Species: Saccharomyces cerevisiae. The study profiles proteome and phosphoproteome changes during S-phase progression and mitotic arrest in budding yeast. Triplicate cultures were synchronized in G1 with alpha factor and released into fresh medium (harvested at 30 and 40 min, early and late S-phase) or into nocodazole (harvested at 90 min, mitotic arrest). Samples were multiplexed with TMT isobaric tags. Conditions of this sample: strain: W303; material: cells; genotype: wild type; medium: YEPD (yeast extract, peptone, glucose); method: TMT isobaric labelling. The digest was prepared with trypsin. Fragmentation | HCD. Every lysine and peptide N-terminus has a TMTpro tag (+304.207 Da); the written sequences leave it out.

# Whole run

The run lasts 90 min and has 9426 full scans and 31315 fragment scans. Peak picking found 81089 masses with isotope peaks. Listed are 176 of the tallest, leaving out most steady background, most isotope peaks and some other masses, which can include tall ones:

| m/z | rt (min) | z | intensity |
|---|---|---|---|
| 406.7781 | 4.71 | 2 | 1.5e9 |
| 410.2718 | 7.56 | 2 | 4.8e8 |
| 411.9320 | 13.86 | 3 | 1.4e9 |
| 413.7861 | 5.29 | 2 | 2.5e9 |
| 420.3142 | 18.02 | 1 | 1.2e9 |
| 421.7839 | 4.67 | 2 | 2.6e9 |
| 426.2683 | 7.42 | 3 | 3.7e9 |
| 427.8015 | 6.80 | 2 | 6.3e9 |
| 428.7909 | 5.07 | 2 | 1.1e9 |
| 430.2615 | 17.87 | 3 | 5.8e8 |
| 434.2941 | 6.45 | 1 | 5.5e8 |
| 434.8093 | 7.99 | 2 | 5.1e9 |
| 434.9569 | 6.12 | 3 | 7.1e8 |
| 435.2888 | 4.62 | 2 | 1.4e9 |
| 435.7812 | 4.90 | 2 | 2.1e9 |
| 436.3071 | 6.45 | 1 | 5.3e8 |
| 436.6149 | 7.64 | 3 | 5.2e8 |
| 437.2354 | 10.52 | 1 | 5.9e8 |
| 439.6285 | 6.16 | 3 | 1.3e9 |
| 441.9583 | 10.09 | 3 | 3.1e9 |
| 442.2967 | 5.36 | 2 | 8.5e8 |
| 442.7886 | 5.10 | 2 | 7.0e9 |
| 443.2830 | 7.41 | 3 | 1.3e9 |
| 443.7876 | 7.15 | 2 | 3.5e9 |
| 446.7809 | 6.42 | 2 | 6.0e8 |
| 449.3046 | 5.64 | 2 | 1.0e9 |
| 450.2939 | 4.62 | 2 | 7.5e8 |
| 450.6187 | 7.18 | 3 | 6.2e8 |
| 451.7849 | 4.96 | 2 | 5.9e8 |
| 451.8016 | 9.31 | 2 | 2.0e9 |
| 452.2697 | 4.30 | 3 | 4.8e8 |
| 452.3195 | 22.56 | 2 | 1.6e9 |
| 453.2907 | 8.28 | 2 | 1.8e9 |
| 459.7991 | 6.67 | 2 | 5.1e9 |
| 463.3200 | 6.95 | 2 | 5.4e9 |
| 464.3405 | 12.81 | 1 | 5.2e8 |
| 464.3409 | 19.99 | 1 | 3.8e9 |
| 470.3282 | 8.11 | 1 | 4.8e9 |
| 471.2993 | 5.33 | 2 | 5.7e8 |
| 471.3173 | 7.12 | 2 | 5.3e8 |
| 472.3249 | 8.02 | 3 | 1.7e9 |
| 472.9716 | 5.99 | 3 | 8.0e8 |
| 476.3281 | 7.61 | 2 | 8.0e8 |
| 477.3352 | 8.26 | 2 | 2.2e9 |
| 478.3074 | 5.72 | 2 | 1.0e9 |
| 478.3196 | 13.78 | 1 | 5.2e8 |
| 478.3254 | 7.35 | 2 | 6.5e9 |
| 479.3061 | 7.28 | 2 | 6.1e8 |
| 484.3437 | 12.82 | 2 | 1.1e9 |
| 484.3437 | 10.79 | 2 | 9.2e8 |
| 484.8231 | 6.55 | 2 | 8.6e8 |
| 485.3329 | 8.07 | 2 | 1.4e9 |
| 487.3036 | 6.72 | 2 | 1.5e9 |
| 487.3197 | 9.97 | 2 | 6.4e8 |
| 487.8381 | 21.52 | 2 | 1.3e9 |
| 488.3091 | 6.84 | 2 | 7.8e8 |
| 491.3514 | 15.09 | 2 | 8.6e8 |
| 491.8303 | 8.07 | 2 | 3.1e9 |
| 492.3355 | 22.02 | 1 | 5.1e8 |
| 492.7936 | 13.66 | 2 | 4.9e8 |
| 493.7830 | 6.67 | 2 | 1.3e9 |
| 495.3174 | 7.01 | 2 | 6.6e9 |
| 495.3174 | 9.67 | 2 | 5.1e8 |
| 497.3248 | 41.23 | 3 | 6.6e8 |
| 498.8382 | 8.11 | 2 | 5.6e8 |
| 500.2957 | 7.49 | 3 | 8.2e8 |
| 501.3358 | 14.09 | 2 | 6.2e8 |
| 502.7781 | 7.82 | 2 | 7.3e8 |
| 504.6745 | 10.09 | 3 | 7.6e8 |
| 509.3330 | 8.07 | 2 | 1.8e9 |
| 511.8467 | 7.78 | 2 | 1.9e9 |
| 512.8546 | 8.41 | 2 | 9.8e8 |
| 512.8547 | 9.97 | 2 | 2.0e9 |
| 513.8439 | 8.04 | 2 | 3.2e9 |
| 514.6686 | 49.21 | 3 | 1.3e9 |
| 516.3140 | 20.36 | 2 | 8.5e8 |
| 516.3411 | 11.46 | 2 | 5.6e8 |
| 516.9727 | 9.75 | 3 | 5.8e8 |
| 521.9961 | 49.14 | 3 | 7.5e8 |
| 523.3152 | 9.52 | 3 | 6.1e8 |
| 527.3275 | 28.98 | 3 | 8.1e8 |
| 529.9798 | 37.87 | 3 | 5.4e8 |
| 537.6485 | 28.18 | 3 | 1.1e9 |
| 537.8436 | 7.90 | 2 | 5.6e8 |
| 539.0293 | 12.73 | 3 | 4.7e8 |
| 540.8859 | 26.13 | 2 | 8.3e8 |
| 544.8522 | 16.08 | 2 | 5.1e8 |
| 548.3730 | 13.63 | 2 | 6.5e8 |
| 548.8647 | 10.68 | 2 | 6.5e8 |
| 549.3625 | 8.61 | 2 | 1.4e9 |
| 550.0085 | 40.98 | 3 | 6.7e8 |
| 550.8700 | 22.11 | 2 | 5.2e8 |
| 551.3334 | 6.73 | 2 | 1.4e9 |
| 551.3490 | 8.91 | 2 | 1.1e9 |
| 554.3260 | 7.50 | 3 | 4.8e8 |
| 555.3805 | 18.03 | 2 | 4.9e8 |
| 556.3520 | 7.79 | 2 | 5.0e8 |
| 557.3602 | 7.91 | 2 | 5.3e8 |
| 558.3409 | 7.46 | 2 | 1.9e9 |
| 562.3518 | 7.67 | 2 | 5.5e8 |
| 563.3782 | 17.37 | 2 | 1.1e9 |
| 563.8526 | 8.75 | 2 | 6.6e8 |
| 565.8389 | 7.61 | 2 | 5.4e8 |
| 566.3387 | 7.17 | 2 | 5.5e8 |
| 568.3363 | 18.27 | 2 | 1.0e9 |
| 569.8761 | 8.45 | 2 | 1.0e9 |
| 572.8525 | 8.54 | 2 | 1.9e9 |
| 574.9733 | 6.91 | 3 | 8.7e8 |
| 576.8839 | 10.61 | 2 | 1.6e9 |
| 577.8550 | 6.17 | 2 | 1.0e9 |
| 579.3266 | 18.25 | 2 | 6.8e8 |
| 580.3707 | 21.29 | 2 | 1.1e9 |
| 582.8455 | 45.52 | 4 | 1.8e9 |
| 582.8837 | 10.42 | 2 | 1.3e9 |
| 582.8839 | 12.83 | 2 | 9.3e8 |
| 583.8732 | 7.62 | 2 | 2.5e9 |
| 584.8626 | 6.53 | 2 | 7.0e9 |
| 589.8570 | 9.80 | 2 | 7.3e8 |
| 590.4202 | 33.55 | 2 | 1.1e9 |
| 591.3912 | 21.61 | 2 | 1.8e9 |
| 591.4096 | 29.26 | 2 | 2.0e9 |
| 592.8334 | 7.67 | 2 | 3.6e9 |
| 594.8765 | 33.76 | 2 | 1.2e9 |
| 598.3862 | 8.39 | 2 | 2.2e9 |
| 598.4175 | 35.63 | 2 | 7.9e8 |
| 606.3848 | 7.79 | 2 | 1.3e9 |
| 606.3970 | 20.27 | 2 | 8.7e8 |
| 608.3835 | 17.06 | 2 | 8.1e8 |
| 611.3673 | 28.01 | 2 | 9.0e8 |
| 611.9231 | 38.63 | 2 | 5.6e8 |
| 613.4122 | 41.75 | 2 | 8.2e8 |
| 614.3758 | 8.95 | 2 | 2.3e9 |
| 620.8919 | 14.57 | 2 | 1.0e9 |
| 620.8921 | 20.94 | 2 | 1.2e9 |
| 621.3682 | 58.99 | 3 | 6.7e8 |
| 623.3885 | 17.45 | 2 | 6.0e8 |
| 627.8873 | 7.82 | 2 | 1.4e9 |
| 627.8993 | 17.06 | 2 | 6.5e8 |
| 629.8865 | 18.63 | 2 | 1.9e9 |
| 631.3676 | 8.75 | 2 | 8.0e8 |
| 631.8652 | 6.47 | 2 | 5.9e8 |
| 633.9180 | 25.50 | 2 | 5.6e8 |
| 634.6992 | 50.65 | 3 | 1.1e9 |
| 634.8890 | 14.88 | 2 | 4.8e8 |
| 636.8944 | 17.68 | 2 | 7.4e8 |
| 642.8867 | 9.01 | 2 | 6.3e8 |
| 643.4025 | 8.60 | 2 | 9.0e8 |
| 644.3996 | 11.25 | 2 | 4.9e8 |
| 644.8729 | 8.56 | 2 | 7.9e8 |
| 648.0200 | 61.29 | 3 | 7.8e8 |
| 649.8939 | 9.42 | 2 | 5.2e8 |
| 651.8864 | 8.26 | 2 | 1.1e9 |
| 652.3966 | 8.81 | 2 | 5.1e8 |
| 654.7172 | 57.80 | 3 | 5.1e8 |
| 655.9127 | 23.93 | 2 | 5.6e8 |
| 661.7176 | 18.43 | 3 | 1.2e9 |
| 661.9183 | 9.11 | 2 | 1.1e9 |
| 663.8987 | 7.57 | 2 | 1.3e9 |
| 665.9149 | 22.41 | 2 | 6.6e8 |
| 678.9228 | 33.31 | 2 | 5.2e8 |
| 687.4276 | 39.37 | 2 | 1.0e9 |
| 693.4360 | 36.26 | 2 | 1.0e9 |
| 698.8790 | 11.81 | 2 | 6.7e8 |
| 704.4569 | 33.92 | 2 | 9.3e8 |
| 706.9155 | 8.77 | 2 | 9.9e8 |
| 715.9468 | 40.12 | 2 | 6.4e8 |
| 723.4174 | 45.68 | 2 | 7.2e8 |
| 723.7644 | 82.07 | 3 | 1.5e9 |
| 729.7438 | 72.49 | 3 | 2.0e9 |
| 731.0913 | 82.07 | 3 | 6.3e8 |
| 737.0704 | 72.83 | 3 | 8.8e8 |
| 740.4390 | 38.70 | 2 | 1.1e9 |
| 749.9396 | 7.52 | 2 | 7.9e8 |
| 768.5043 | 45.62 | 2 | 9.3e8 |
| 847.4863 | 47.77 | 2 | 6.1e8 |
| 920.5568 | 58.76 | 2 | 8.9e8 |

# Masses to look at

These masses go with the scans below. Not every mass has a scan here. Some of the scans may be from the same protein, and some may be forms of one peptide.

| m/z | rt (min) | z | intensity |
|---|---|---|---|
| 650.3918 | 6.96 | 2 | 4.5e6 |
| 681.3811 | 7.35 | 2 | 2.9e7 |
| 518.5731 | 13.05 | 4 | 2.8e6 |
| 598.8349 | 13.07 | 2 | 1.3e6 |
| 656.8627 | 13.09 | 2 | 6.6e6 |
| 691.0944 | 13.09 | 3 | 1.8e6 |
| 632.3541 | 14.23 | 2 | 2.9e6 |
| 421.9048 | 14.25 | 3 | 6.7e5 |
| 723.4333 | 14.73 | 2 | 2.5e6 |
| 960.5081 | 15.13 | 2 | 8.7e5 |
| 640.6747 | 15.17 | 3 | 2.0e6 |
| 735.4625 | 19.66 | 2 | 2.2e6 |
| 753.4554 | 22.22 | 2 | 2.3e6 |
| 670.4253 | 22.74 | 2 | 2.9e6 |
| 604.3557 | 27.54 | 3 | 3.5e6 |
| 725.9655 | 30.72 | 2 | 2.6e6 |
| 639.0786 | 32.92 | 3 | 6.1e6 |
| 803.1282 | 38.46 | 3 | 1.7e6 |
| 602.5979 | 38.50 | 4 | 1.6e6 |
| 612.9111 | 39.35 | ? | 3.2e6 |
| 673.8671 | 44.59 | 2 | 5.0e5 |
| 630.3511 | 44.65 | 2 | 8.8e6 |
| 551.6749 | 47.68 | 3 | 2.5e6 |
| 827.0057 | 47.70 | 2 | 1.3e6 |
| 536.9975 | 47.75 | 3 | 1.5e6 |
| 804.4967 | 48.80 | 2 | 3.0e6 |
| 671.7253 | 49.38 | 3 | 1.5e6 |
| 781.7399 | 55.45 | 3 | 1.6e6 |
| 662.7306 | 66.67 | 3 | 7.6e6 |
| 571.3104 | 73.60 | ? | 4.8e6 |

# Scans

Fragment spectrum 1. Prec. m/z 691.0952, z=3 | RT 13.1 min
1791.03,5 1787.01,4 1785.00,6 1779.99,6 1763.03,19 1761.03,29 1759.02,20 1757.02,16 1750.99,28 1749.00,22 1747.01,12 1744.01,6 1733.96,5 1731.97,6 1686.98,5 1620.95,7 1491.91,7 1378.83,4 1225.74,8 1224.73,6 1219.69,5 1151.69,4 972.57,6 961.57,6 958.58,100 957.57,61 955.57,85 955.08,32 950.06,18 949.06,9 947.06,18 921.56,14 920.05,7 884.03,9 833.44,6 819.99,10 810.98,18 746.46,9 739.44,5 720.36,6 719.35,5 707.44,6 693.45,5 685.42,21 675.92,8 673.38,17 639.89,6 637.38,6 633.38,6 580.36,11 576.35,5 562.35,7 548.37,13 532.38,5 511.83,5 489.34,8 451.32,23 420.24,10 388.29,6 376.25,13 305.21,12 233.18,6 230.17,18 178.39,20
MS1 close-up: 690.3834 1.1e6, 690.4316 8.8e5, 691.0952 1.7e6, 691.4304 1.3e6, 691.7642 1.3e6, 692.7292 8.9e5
Best hit: RKEENLLEK (0.90)
Peaks accounted for:
* 305.21 = intact tag
* 451.32 = y1
* 511.83 = b3++
* 562.35 = y2-H2O
* 576.35 = b4++
* 580.36 = y2
* 633.38 = b5++
* 685.42 = prec-NH3+++
* 693.45 = y3
* 746.46 = b7++
* 810.98 = b8++
* 1151.69 = b4
* 1378.83 = b6
* 1491.91 = b7
* 1620.95 = b8

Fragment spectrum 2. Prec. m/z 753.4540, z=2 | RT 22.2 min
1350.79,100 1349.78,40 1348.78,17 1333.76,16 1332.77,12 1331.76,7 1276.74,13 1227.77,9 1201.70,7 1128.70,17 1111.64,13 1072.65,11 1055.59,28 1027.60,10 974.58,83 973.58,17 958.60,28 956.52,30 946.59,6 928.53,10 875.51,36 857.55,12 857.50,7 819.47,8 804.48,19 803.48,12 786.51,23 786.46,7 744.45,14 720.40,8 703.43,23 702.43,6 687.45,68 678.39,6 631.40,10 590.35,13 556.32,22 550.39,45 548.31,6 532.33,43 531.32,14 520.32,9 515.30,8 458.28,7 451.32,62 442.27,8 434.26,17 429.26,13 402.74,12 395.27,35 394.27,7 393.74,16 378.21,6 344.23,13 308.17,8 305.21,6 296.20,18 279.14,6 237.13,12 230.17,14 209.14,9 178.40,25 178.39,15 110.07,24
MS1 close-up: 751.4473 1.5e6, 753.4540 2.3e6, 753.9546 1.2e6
Best hit: not identified

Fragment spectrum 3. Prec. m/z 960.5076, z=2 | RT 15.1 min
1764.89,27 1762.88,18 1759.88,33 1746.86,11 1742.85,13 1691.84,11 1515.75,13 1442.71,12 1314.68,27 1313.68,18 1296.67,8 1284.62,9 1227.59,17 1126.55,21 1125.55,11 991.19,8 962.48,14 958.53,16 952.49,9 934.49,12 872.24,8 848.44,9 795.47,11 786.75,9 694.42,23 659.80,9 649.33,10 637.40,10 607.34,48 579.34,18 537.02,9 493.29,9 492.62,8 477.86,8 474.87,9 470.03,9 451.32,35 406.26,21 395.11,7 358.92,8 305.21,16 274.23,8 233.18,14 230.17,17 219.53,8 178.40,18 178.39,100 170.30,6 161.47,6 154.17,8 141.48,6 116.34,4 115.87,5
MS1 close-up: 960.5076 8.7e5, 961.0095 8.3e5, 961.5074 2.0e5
Best hit: TSNPSGNYTGWK (0.99)
Peaks accounted for:
* 305.21 = intact tag
* 406.26 = b1
* 451.32 = y1
* 493.29 = b2
* 579.34 = a3
* 607.34 = b3
* 637.40 = y2
* 694.42 = y3
* 795.47 = y4
* 848.44 = b6
* 934.49 = a7
* 958.53 = y5
* 962.48 = b7
* 1125.55 = b8
* 1313.68 = y9
* 1314.68 = y9 iso1

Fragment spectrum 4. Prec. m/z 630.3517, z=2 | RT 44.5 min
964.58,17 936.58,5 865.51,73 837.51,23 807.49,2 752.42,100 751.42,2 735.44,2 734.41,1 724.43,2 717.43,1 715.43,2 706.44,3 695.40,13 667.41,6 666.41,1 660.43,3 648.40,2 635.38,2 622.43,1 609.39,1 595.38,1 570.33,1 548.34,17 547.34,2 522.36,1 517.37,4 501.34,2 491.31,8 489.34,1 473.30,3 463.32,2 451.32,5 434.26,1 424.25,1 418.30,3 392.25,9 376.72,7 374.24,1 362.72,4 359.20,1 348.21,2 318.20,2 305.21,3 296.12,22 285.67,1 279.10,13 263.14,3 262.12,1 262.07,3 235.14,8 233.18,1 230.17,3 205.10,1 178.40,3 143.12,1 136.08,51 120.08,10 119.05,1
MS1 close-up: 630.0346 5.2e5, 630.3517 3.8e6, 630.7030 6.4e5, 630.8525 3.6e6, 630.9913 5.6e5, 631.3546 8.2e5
Best hit: SVGFGLVYN (0.99)
Peaks accounted for:
* 120.08 = immonium F
* 136.08 = immonium Y
* 205.10 = internal GF
* 235.14 = internal VY-CO
* 262.12 = internal GFG
* 263.14 = internal VY
* 279.10 = y2-NH3
* 296.12 = y2
* 305.21 = intact tag
* 392.25 = b1
* 463.32 = a2
* 473.30 = b2-H2O
* 491.31 = b2
* 548.34 = b3
* 667.41 = a4
* 695.40 = b4
* 724.43 = a5
* 734.41 = b5-H2O
* 752.42 = b5
* 837.51 = a6
* 865.51 = b6
* 936.58 = a7
* 964.58 = b7

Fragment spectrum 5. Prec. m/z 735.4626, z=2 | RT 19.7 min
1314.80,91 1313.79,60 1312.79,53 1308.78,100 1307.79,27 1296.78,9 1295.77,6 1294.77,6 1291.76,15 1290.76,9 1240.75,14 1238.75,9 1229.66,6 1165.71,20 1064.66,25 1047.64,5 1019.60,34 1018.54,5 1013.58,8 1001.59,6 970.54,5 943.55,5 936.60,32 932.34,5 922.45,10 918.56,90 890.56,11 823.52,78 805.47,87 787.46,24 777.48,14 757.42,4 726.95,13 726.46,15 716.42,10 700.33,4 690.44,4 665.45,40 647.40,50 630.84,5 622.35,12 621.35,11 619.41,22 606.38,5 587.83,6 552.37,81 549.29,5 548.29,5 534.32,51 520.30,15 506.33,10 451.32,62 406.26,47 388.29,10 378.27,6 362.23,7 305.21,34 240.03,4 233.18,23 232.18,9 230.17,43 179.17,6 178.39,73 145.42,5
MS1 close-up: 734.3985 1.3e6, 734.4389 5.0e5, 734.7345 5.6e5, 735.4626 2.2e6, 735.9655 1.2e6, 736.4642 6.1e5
Best hit: TQLSAITK (0.99)
Peaks accounted for:
* 305.21 = intact tag
* 378.27 = a1
* 406.26 = b1
* 451.32 = y1
* 506.33 = a2
* 534.32 = b2
* 552.37 = y2
* 619.41 = a3
* 647.40 = b3
* 665.45 = y3
* 716.42 = b4-H2O
* 726.46 = prec-H2O++
* 726.95 = prec-NH3++
* 777.48 = a5
* 787.46 = b5-H2O
* 805.47 = b5
* 823.52 = y5
* 890.56 = a6
* 918.56 = b6
* 936.60 = y6
* 1001.59 = b7-H2O
* 1019.60 = b7
* 1047.64 = y7-NH3
* 1064.66 = y7

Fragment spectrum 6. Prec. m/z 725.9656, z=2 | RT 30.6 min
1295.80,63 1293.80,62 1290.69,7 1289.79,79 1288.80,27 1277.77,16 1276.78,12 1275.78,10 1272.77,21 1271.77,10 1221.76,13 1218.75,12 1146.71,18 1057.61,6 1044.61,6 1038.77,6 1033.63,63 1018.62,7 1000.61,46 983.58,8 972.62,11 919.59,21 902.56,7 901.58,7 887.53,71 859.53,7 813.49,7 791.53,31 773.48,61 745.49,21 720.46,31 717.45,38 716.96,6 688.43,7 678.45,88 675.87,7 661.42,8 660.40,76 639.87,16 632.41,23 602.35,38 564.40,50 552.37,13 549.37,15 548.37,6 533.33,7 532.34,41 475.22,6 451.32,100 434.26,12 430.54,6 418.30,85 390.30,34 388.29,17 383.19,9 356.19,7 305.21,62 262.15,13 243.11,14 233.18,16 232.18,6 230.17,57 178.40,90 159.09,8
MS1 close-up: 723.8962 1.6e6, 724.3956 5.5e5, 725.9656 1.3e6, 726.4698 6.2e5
Best hit: INQINLK (0.99)
Peaks accounted for:
* 243.11 = internal NQ
* 305.21 = intact tag
* 356.19 = internal NQI
* 390.30 = a1
* 418.30 = b1
* 451.32 = y1
* 532.34 = b2
* 564.40 = y2
* 632.41 = a3
* 660.40 = b3
* 661.42 = y3-NH3
* 678.45 = y3
* 716.96 = prec-H2O++
* 717.45 = prec-NH3++
* 745.49 = a4
* 773.48 = b4
* 791.53 = y4
* 859.53 = a5
* 887.53 = b5
* 902.56 = y5-NH3
* 919.59 = y5
* 972.62 = a6
* 983.58 = b6-NH3
* 1000.61 = b6
* 1033.63 = y6

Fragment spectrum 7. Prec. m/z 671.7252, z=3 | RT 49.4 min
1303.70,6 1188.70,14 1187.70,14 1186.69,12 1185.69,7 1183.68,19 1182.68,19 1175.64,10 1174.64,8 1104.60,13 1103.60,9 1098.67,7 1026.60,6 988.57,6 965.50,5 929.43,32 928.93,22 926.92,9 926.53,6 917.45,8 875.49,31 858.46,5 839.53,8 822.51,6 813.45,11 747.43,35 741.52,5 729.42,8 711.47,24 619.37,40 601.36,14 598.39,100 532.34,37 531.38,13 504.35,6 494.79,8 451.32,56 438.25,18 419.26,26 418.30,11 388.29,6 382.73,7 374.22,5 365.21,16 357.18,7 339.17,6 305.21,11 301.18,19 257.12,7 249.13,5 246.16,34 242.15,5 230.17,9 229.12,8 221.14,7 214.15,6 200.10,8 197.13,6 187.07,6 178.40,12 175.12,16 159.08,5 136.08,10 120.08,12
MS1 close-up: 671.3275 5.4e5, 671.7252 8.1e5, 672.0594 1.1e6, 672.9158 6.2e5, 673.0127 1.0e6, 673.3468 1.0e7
Best hit: NLSQQLDAQIFK (0.99)
Peaks accounted for:
* 120.08 = immonium F
* 159.08 = internal DA-CO
* 187.07 = internal DA
* 200.10 = internal AQ
* 214.15 = internal QL-CO
* 229.12 = internal LD
* 242.15 = internal QL
* 257.12 = internal QQ
* 305.21 = intact tag
* 357.18 = internal QLD
* 419.26 = b1
* 451.32 = y1
* 504.35 = a2
* 532.34 = b2
* 598.39 = y2
* 601.36 = b3-H2O
* 619.37 = b3
* 711.47 = y3
* 729.42 = b4-H2O
* 747.43 = b4
* 822.51 = y4-NH3
* 839.53 = y4
* 858.46 = b5-NH3
* 875.49 = b5
* 988.57 = b6
* 1103.60 = b7
* 1104.60 = b7 iso1
* 1174.64 = b8
* 1175.64 = b8 iso1

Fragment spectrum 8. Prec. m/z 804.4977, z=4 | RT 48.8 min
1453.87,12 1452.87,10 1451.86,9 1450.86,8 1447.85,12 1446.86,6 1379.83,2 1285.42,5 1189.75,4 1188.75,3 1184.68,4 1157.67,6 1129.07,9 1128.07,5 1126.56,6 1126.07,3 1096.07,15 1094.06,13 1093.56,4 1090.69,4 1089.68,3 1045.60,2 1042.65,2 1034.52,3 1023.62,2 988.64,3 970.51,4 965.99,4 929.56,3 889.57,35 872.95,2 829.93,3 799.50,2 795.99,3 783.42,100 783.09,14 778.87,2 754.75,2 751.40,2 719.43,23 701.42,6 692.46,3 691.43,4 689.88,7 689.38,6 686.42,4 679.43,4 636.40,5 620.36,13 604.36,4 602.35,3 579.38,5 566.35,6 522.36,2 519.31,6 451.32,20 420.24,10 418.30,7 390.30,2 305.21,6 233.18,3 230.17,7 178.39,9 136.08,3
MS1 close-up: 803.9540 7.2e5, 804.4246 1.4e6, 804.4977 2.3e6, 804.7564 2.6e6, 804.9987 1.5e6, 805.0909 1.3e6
Best hit: unassigned

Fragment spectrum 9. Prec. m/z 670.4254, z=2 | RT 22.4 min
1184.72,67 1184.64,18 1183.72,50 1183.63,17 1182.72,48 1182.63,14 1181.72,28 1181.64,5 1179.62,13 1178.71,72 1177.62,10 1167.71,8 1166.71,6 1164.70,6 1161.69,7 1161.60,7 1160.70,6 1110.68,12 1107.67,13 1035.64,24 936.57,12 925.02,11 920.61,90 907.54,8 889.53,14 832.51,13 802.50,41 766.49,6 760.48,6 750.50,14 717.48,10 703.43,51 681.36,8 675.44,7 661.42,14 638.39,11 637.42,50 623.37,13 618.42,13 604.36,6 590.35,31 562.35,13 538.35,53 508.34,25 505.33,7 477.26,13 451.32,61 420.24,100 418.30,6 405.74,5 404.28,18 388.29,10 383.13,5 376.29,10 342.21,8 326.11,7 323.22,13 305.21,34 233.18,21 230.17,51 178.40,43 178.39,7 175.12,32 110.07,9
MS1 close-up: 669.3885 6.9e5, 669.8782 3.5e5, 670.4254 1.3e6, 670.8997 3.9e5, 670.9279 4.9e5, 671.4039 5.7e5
Best hit: DGLLVSK (0.70); or DGLVLSK (0.05)
Peaks accounted for (best match):
* 305.21 = intact tag
* 420.24 = b1
* 451.32 = y1
* 477.26 = b2
* 538.35 = y2
* 562.35 = a3
* 590.35 = b3
* 637.42 = y3
* 661.42 = prec-H2O++
* 675.44 = a4
* 703.43 = b4
* 750.50 = y4
* 802.50 = b5
* 889.53 = b6
* 920.61 = y6

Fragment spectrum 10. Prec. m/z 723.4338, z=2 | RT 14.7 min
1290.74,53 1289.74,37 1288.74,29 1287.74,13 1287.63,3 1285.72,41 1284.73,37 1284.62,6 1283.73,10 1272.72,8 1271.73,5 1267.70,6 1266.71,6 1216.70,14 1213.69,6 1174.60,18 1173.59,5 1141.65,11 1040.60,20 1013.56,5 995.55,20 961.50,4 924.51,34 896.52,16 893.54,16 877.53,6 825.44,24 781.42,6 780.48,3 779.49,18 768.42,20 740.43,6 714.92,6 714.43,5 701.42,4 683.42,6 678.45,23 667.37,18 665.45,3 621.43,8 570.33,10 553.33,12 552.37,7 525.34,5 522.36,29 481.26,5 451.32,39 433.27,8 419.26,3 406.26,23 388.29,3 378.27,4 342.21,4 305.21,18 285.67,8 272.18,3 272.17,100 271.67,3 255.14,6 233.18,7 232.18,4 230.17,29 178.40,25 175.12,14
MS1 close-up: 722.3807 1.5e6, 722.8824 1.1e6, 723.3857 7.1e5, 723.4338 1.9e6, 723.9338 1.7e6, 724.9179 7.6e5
Best hit: TFNTGVAK (0.99)
Peaks accounted for:
* 305.21 = intact tag
* 378.27 = a1
* 406.26 = b1
* 451.32 = y1
* 522.36 = y2
* 525.34 = a2
* 553.33 = b2
* 621.43 = y3
* 667.37 = b3
* 678.45 = y4
* 714.43 = prec-H2O++
* 714.92 = prec-NH3++
* 740.43 = a4
* 768.42 = b4
* 779.49 = y5
* 825.44 = b5
* 893.54 = y6
* 896.52 = a6
* 924.51 = b6
* 995.55 = b7
* 1040.60 = y7

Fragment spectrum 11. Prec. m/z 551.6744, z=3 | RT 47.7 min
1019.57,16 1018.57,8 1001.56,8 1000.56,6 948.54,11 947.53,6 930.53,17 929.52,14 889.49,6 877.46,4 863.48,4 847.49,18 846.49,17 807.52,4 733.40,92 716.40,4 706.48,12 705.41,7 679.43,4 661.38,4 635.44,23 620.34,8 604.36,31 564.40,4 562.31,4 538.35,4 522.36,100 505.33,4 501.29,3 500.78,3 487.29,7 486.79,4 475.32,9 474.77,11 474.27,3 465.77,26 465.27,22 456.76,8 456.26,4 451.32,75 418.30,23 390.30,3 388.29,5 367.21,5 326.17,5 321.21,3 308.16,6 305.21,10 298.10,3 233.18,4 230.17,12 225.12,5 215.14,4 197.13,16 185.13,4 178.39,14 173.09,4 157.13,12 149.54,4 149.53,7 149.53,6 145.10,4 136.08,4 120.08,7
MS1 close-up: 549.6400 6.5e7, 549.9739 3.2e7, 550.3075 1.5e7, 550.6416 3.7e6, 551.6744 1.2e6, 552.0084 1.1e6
Best hit: LGEELTAIAK (0.99)
Peaks accounted for:
* 145.10 = internal TA-CO
* 157.13 = internal AI-CO
* 173.09 = internal TA
* 185.13 = internal AI
* 197.13 = internal LT-H2O
* 215.14 = internal LT
* 305.21 = intact tag
* 390.30 = a1
* 418.30 = b1
* 451.32 = y1
* 475.32 = b2
* 505.33 = y2-NH3
* 522.36 = y2
* 604.36 = b3
* 635.44 = y3
* 705.41 = a4
* 706.48 = y4
* 733.40 = b4
* 807.52 = y5
* 846.49 = b5
* 847.49 = b5 iso1
* 929.52 = b6-H2O
* 947.53 = b6
* 1000.56 = b7-H2O
* 1018.57 = b7

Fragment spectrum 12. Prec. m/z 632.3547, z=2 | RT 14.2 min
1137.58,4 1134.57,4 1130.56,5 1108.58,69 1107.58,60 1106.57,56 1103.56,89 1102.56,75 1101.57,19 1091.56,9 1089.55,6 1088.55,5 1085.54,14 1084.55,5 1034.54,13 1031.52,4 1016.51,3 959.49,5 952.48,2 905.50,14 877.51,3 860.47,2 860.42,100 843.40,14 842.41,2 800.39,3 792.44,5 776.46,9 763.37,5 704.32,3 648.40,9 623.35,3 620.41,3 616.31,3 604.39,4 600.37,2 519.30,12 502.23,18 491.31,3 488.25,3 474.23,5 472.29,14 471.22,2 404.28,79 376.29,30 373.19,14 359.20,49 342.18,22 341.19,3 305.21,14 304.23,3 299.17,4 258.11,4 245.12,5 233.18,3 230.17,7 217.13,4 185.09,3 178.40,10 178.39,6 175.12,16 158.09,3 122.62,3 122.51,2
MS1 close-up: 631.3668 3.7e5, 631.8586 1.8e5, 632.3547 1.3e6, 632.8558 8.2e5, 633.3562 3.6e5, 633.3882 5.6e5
Best hit: VPFQEPSR (0.99)
Peaks accounted for:
* 158.09 = y1-NH3
* 175.12 = y1
* 185.09 = internal PS
* 245.12 = y2-NH3
* 258.11 = internal QE
* 305.21 = intact tag
* 341.19 = y3-H2O
* 342.18 = y3-NH3
* 359.20 = y3
* 373.19 = y6-H2O++
* 376.29 = a1
* 404.28 = b1
* 471.22 = y4-NH3
* 488.25 = y4
* 502.23 = internal PFQE
* 616.31 = y5
* 620.41 = a3
* 623.35 = prec-H2O++
* 648.40 = b3
* 763.37 = y6
* 776.46 = b4
* 842.41 = y7-H2O
* 843.40 = y7-NH3
* 860.42 = y7
* 877.51 = a5
* 905.50 = b5

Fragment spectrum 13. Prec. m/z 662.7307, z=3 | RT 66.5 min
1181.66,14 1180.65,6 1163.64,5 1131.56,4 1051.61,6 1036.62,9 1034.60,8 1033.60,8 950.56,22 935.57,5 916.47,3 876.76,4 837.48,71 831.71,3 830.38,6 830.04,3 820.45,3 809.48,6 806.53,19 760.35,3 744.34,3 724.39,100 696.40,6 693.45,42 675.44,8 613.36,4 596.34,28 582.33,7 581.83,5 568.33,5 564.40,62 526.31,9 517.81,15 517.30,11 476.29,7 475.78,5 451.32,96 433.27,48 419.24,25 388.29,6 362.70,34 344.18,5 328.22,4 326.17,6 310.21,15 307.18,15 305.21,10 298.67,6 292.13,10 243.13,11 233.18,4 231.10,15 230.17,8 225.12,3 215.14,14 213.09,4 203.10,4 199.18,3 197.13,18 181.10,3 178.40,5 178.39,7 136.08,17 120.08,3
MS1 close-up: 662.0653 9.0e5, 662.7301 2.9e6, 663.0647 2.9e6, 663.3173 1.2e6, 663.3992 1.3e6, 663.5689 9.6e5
Best hit: QYQLLTELELK (0.99)
Peaks accounted for:
* 136.08 = immonium Y
* 197.13 = internal LT-H2O
* 203.10 = internal TE-CO
* 213.09 = internal TE-H2O
* 215.14 = internal LT
* 225.12 = internal EL-H2O
* 231.10 = internal TE
* 243.13 = internal EL
* 292.13 = internal YQ
* 305.21 = intact tag
* 310.21 = internal LLT-H2O
* 326.17 = internal LTE-H2O
* 328.22 = internal LLT
* 344.18 = internal LTE
* 433.27 = b1
* 451.32 = y1
* 564.40 = y2
* 596.34 = b2
* 675.44 = y3-H2O
* 693.45 = y3
* 696.40 = a3
* 724.39 = b3
* 806.53 = y4
* 809.48 = a4
* 820.45 = b4-NH3
* 837.48 = b4
* 935.57 = y5
* 950.56 = b5
* 1033.60 = b6-H2O
* 1034.60 = b6-H2O iso1
* 1036.62 = y6
* 1051.61 = b6
* 1180.65 = b7

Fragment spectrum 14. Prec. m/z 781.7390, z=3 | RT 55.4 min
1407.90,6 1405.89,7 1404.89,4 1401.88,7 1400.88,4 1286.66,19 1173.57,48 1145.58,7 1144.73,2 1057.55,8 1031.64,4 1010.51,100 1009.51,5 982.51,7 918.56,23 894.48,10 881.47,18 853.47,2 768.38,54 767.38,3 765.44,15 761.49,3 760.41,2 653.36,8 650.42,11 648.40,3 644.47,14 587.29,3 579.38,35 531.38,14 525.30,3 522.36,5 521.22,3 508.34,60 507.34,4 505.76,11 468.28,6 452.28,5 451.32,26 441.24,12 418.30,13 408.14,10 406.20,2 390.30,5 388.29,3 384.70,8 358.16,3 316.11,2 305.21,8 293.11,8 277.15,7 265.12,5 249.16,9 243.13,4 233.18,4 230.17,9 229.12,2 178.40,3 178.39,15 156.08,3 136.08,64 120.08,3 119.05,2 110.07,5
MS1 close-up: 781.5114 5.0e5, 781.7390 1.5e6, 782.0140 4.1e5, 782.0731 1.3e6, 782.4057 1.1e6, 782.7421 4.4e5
Best hit: YGQDLEYLYEDAAGK (0.99)
Peaks accounted for:
* 136.08 = immonium Y
* 229.12 = internal DL
* 243.13 = internal LE
* 249.16 = internal YL-CO
* 265.12 = internal EY-CO
* 277.15 = internal YL
* 293.11 = internal EY
* 305.21 = intact tag
* 316.11 = internal EDA
* 358.16 = internal DLE
* 406.20 = internal LEY
* 408.14 = internal YED
* 451.32 = y1
* 468.28 = b1
* 508.34 = y2
* 521.22 = internal DLEY
* 525.30 = b2
* 579.38 = y3
* 650.42 = y4
* 653.36 = b3
* 765.44 = y5
* 768.38 = b4
* 853.47 = a5
* 881.47 = b5
* 894.48 = y6
* 982.51 = a6
* 1010.51 = b6
* 1057.55 = y7
* 1145.58 = a7
* 1173.57 = b7
* 1286.66 = b8

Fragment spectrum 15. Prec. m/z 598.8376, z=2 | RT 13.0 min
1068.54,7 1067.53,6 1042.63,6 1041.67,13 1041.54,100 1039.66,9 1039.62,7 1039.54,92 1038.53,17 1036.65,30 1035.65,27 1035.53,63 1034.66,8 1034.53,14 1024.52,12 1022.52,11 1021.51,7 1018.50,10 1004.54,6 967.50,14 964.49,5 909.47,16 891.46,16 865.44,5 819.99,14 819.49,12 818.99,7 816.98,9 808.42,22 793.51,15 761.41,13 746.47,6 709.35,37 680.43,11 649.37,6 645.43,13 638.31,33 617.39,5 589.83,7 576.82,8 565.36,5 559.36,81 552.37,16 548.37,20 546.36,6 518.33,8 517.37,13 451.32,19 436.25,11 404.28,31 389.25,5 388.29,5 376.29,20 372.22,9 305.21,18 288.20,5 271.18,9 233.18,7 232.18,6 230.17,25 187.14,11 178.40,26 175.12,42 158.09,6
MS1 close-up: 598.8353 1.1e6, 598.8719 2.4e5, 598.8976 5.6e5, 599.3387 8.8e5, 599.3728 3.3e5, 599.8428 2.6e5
Best hit: MSDAVTIR (0.99)
Peaks accounted for:
* 158.09 = y1-NH3
* 175.12 = y1
* 271.18 = y2-NH3
* 288.20 = y2
* 305.21 = intact tag
* 372.22 = y3-NH3
* 389.25 = y3
* 436.25 = b1
* 559.36 = y5
* 589.83 = prec-H2O++
* 638.31 = b3
* 709.35 = b4
* 761.41 = y7
* 808.42 = b5
* 891.46 = b6-H2O
* 909.47 = b6
* 1004.54 = b7-H2O

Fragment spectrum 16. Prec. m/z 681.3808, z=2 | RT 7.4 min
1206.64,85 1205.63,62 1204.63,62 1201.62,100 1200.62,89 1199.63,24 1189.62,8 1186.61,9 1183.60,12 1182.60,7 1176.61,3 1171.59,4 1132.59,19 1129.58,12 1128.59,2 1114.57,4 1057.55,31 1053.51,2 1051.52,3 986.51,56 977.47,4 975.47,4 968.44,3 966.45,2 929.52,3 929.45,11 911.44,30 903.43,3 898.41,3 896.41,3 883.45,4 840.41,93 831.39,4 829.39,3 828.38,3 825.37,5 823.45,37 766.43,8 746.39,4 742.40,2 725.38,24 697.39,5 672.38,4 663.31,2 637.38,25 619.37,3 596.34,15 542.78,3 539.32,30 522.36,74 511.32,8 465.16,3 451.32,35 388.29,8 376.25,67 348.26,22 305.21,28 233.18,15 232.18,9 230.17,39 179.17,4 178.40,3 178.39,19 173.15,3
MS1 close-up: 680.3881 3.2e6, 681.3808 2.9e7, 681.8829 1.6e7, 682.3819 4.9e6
Best hit: AYGEDAK (0.99)
Peaks accounted for:
* 305.21 = intact tag
* 348.26 = a1
* 376.25 = b1
* 451.32 = y1
* 465.16 = internal YGED
* 511.32 = a2
* 522.36 = y2
* 539.32 = b2
* 596.34 = b3
* 619.37 = y3-H2O
* 637.38 = y3
* 672.38 = prec-H2O++
* 697.39 = a4
* 725.38 = b4
* 766.43 = y4
* 823.45 = y5
* 840.41 = b5
* 883.45 = a6
* 911.44 = b6
* 986.51 = y6

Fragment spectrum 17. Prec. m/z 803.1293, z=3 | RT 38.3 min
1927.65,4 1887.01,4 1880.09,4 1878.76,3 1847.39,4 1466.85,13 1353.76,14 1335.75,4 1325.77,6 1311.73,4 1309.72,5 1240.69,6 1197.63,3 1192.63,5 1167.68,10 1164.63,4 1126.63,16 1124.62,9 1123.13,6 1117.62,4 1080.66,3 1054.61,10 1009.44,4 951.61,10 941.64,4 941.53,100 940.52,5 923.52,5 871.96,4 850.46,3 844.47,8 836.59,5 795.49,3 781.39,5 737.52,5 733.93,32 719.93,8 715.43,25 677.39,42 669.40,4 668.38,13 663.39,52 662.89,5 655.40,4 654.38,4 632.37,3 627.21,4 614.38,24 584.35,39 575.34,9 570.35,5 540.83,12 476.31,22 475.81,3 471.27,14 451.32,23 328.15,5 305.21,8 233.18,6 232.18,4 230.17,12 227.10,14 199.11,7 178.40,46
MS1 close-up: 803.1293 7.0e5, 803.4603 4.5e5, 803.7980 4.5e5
Best hit: KVDESWLPETYK (0.99)
Peaks accounted for:
* 199.11 = internal PE-CO
* 227.10 = internal PE
* 305.21 = intact tag
* 328.15 = internal PET
* 451.32 = y1
* 471.27 = y5++
* 476.31 = b3++
* 540.83 = b4++
* 575.34 = b5-H2O++
* 584.35 = b5++
* 614.38 = y2
* 668.38 = b6-H2O++
* 677.39 = b6++
* 715.43 = y3
* 733.93 = b7++
* 737.52 = b1
* 836.59 = b2
* 844.47 = y4
* 923.52 = y5-H2O
* 941.53 = y5
* 951.61 = b3
* 1054.61 = y6
* 1080.66 = b4
* 1167.68 = b5
* 1240.69 = y7
* 1325.77 = a6
* 1335.75 = b6-H2O
* 1353.76 = b6
* 1466.85 = b7

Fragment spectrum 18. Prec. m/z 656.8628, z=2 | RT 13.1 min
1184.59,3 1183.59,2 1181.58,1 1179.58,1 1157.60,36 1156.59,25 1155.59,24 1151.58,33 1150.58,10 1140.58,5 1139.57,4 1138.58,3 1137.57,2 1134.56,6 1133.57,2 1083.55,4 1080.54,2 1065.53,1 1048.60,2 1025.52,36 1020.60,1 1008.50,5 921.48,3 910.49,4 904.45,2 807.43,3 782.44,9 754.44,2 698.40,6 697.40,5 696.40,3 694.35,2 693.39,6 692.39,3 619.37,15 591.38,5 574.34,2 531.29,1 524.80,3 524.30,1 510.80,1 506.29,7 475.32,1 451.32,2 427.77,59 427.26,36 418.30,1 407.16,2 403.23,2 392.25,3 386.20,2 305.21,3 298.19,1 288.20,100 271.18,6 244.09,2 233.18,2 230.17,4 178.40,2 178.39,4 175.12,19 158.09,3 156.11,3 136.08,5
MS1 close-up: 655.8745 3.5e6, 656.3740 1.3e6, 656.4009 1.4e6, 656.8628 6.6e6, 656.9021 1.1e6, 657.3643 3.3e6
Best hit: SNLYQDIR (0.99)
Peaks accounted for:
* 136.08 = immonium Y
* 158.09 = y1-NH3
* 175.12 = y1
* 244.09 = internal QD
* 271.18 = y2-NH3
* 288.20 = y2
* 305.21 = intact tag
* 386.20 = y3-NH3
* 392.25 = b1
* 403.23 = y3
* 407.16 = internal YQD
* 506.29 = b2
* 531.29 = y4
* 591.38 = a3
* 619.37 = b3
* 694.35 = y5
* 754.44 = a4
* 782.44 = b4
* 807.43 = y6
* 904.45 = y7-NH3
* 910.49 = b5
* 921.48 = y7
* 1008.50 = b6-NH3
* 1025.52 = b6

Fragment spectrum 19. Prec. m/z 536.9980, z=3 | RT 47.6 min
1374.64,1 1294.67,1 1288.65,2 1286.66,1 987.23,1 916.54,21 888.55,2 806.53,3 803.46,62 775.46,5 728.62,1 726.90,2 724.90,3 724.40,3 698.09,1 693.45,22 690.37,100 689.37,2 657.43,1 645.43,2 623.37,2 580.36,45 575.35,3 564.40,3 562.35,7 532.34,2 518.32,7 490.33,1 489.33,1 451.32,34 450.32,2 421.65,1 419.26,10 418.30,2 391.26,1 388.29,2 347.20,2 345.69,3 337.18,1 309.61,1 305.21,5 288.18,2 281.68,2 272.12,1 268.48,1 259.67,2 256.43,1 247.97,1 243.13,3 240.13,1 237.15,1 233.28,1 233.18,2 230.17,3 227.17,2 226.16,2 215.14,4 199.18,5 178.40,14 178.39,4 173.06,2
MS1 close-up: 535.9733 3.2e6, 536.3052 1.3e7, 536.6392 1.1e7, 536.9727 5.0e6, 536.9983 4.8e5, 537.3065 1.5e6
Best hit: NVGDLLLEK (0.99)
Peaks accounted for:
* 173.06 = internal GD
* 199.18 = internal LL-CO
* 215.14 = internal LE-CO
* 226.16 = y1++
* 227.17 = internal LL
* 243.13 = internal LE
* 272.12 = internal VGD
* 281.68 = y2-H2O++
* 305.21 = intact tag
* 391.26 = a1
* 419.26 = b1
* 451.32 = y1
* 490.33 = a2
* 518.32 = b2
* 562.35 = y2-H2O
* 575.35 = b3
* 580.36 = y2
* 690.37 = b4
* 693.45 = y3
* 775.46 = a5
* 803.46 = b5
* 806.53 = y4
* 888.55 = a6
* 916.54 = b6

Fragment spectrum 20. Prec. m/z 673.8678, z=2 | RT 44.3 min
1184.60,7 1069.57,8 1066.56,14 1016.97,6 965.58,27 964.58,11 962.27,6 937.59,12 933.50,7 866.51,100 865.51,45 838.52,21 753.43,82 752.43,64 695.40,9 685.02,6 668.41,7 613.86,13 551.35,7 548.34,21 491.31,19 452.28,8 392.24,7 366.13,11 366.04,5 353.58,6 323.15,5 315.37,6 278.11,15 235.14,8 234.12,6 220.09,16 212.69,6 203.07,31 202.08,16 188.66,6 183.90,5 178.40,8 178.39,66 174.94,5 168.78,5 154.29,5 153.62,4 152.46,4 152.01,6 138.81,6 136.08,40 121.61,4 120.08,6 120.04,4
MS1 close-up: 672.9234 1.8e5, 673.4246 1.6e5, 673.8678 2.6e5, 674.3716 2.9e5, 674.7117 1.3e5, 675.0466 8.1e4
Compared with scan 4, this peptide measures about 87.03 Da heavier. Shared peaks include that scan's b1, b2, b3, b4, b5, b6 and b7.
Best hit: SVGFGLVYNS (0.99)
Peaks accounted for:
* 120.08 = immonium F
* 136.08 = immonium Y
* 202.08 = y2-H2O
* 203.07 = y2-NH3
* 220.09 = y2
* 366.13 = y3-NH3
* 392.24 = b1
* 491.31 = b2
* 548.34 = b3
* 695.40 = b4
* 752.43 = b5
* 865.51 = b6
* 964.58 = b7

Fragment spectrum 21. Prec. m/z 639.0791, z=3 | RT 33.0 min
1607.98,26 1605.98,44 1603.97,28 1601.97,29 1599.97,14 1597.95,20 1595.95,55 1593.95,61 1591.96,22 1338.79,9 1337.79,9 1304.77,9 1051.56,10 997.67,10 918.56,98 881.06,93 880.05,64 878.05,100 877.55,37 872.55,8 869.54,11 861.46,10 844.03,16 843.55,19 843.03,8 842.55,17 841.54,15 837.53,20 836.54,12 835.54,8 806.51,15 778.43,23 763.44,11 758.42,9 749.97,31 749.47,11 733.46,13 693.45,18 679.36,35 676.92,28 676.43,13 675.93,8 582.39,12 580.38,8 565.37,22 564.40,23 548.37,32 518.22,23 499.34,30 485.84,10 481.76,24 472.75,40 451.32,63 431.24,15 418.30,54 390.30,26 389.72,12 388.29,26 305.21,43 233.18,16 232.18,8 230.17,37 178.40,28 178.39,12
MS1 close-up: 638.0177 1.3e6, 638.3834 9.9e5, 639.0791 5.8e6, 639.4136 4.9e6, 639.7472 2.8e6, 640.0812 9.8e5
Best hit: IFKPQEIK (0.99)
Peaks accounted for:
* 305.21 = intact tag
* 390.30 = a1
* 418.30 = b1
* 451.32 = y1
* 499.34 = b3++
* 564.40 = y2
* 565.37 = b2
* 675.93 = y6++
* 676.43 = y6++ iso1
* 693.45 = y3
* 749.47 = y7++
* 918.56 = y5
* 997.67 = b3

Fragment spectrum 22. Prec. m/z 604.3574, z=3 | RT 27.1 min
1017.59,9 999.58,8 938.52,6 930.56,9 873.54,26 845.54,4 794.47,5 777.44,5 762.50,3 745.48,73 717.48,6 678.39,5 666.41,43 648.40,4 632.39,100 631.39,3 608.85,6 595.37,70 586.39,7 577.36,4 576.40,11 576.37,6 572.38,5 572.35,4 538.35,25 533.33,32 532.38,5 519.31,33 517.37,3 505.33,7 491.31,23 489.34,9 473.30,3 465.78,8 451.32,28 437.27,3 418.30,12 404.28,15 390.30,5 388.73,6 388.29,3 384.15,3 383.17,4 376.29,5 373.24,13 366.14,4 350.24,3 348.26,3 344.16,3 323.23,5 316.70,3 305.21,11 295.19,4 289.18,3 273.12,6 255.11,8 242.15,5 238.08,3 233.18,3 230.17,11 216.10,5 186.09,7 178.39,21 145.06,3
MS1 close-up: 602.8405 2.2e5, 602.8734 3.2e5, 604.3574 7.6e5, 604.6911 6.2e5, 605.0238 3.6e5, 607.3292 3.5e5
Best hit: VDLLQGSQAGSK (0.99)
Peaks accounted for:
* 145.06 = internal GS
* 186.09 = internal QG
* 216.10 = internal SQ
* 242.15 = internal LQ
* 255.11 = internal QGS-H2O
* 273.12 = internal QGS
* 289.18 = y3-H2O++
* 305.21 = intact tag
* 344.16 = internal GSQA
* 376.29 = a1
* 388.73 = y5-H2O++
* 404.28 = b1
* 451.32 = y1
* 491.31 = a2
* 519.31 = b2
* 538.35 = y2
* 577.36 = y3-H2O
* 595.37 = y3
* 632.39 = b3
* 648.40 = y4-H2O
* 666.41 = y4
* 717.48 = a4
* 745.48 = b4
* 777.44 = y5-NH3
* 794.47 = y5
* 845.54 = a5
* 873.54 = b5
* 930.56 = b6
* 938.52 = y7
* 999.58 = b7-H2O
* 1017.59 = b7

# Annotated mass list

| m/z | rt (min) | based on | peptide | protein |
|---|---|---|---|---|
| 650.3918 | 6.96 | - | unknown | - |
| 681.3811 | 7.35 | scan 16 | AYGEDAK | YGR130C |
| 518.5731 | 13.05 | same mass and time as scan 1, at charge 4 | RKEENLLEK | YGR130C |
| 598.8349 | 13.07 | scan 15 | MSDAVTIR | RPS24A |
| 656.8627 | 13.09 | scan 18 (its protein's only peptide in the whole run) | SNLYQDIR | RRP36 (rests on one peptide) |
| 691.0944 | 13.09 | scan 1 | RKEENLLEK | YGR130C |
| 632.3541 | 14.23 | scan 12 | VPFQEPSR | YGR130C |
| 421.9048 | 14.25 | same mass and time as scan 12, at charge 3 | VPFQEPSR | YGR130C |
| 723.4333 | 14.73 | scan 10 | TFNTGVAK | RSM7 |
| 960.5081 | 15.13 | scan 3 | TSNPSGNYTGWK | PRE9 |
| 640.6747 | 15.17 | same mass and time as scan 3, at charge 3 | TSNPSGNYTGWK | PRE9 |
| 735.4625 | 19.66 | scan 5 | TQLSAITK | YGR130C |
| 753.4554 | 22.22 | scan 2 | unknown | - |
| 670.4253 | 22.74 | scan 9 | DGLLVSK (uncertain) | - |
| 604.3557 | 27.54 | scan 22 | VDLLQGSQAGSK | RSM7 |
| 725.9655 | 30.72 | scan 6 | INQINLK | YGR130C |
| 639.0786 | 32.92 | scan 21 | IFKPQEIK | PRE9 |
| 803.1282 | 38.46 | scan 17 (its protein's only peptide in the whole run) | KVDESWLPETYK | IRC22 (rests on one peptide) |
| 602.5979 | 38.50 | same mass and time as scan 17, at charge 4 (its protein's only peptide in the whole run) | KVDESWLPETYK | IRC22 (rests on one peptide) |
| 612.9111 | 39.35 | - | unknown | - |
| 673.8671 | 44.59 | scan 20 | SVGFGLVYNS | RPS24A |
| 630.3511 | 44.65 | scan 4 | SVGFGLVYN | RPS24A |
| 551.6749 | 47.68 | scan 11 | LGEELTAIAK | RSM7 |
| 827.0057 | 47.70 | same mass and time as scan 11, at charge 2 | LGEELTAIAK | RSM7 |
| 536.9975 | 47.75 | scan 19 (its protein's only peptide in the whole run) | NVGDLLLEK | PKH2 (rests on one peptide) |
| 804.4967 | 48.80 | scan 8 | unknown | - |
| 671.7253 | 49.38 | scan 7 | NLSQQLDAQIFK | YGR130C |
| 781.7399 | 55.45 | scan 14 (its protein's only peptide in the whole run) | YGQDLEYLYEDAAGK | YSP3 (rests on one peptide) |
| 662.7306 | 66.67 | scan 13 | QYQLLTELELK | YGR130C |
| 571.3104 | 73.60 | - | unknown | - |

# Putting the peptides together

- Scans 1, 5, 6, 7, 12, 13 and 16: 7 peptides of Uncharacterized protein YGR130C (YGR130C, P53278). These scans cover residues 70-76, 125-135, 362-369, 560-578, 652-659 and 681-689 of its 816 residues.
- Scans 3 and 21: 2 peptides of Proteasome subunit alpha type-3 (PRE9, P23638). These scans cover residues 150-161 and 229-236 of its 258 residues.
- Scans 4, 15 and 20: 3 peptides of Small ribosomal subunit protein eS24A (RPS24A, P0CX31). These scans cover residues 1-8 and 69-78 of its 135 residues.
- Scans 10, 11 and 22: 3 peptides of Small ribosomal subunit protein uS7m (RSM7, P47150). These scans cover residues 76-87, 168-175 and 212-221 of its 247 residues.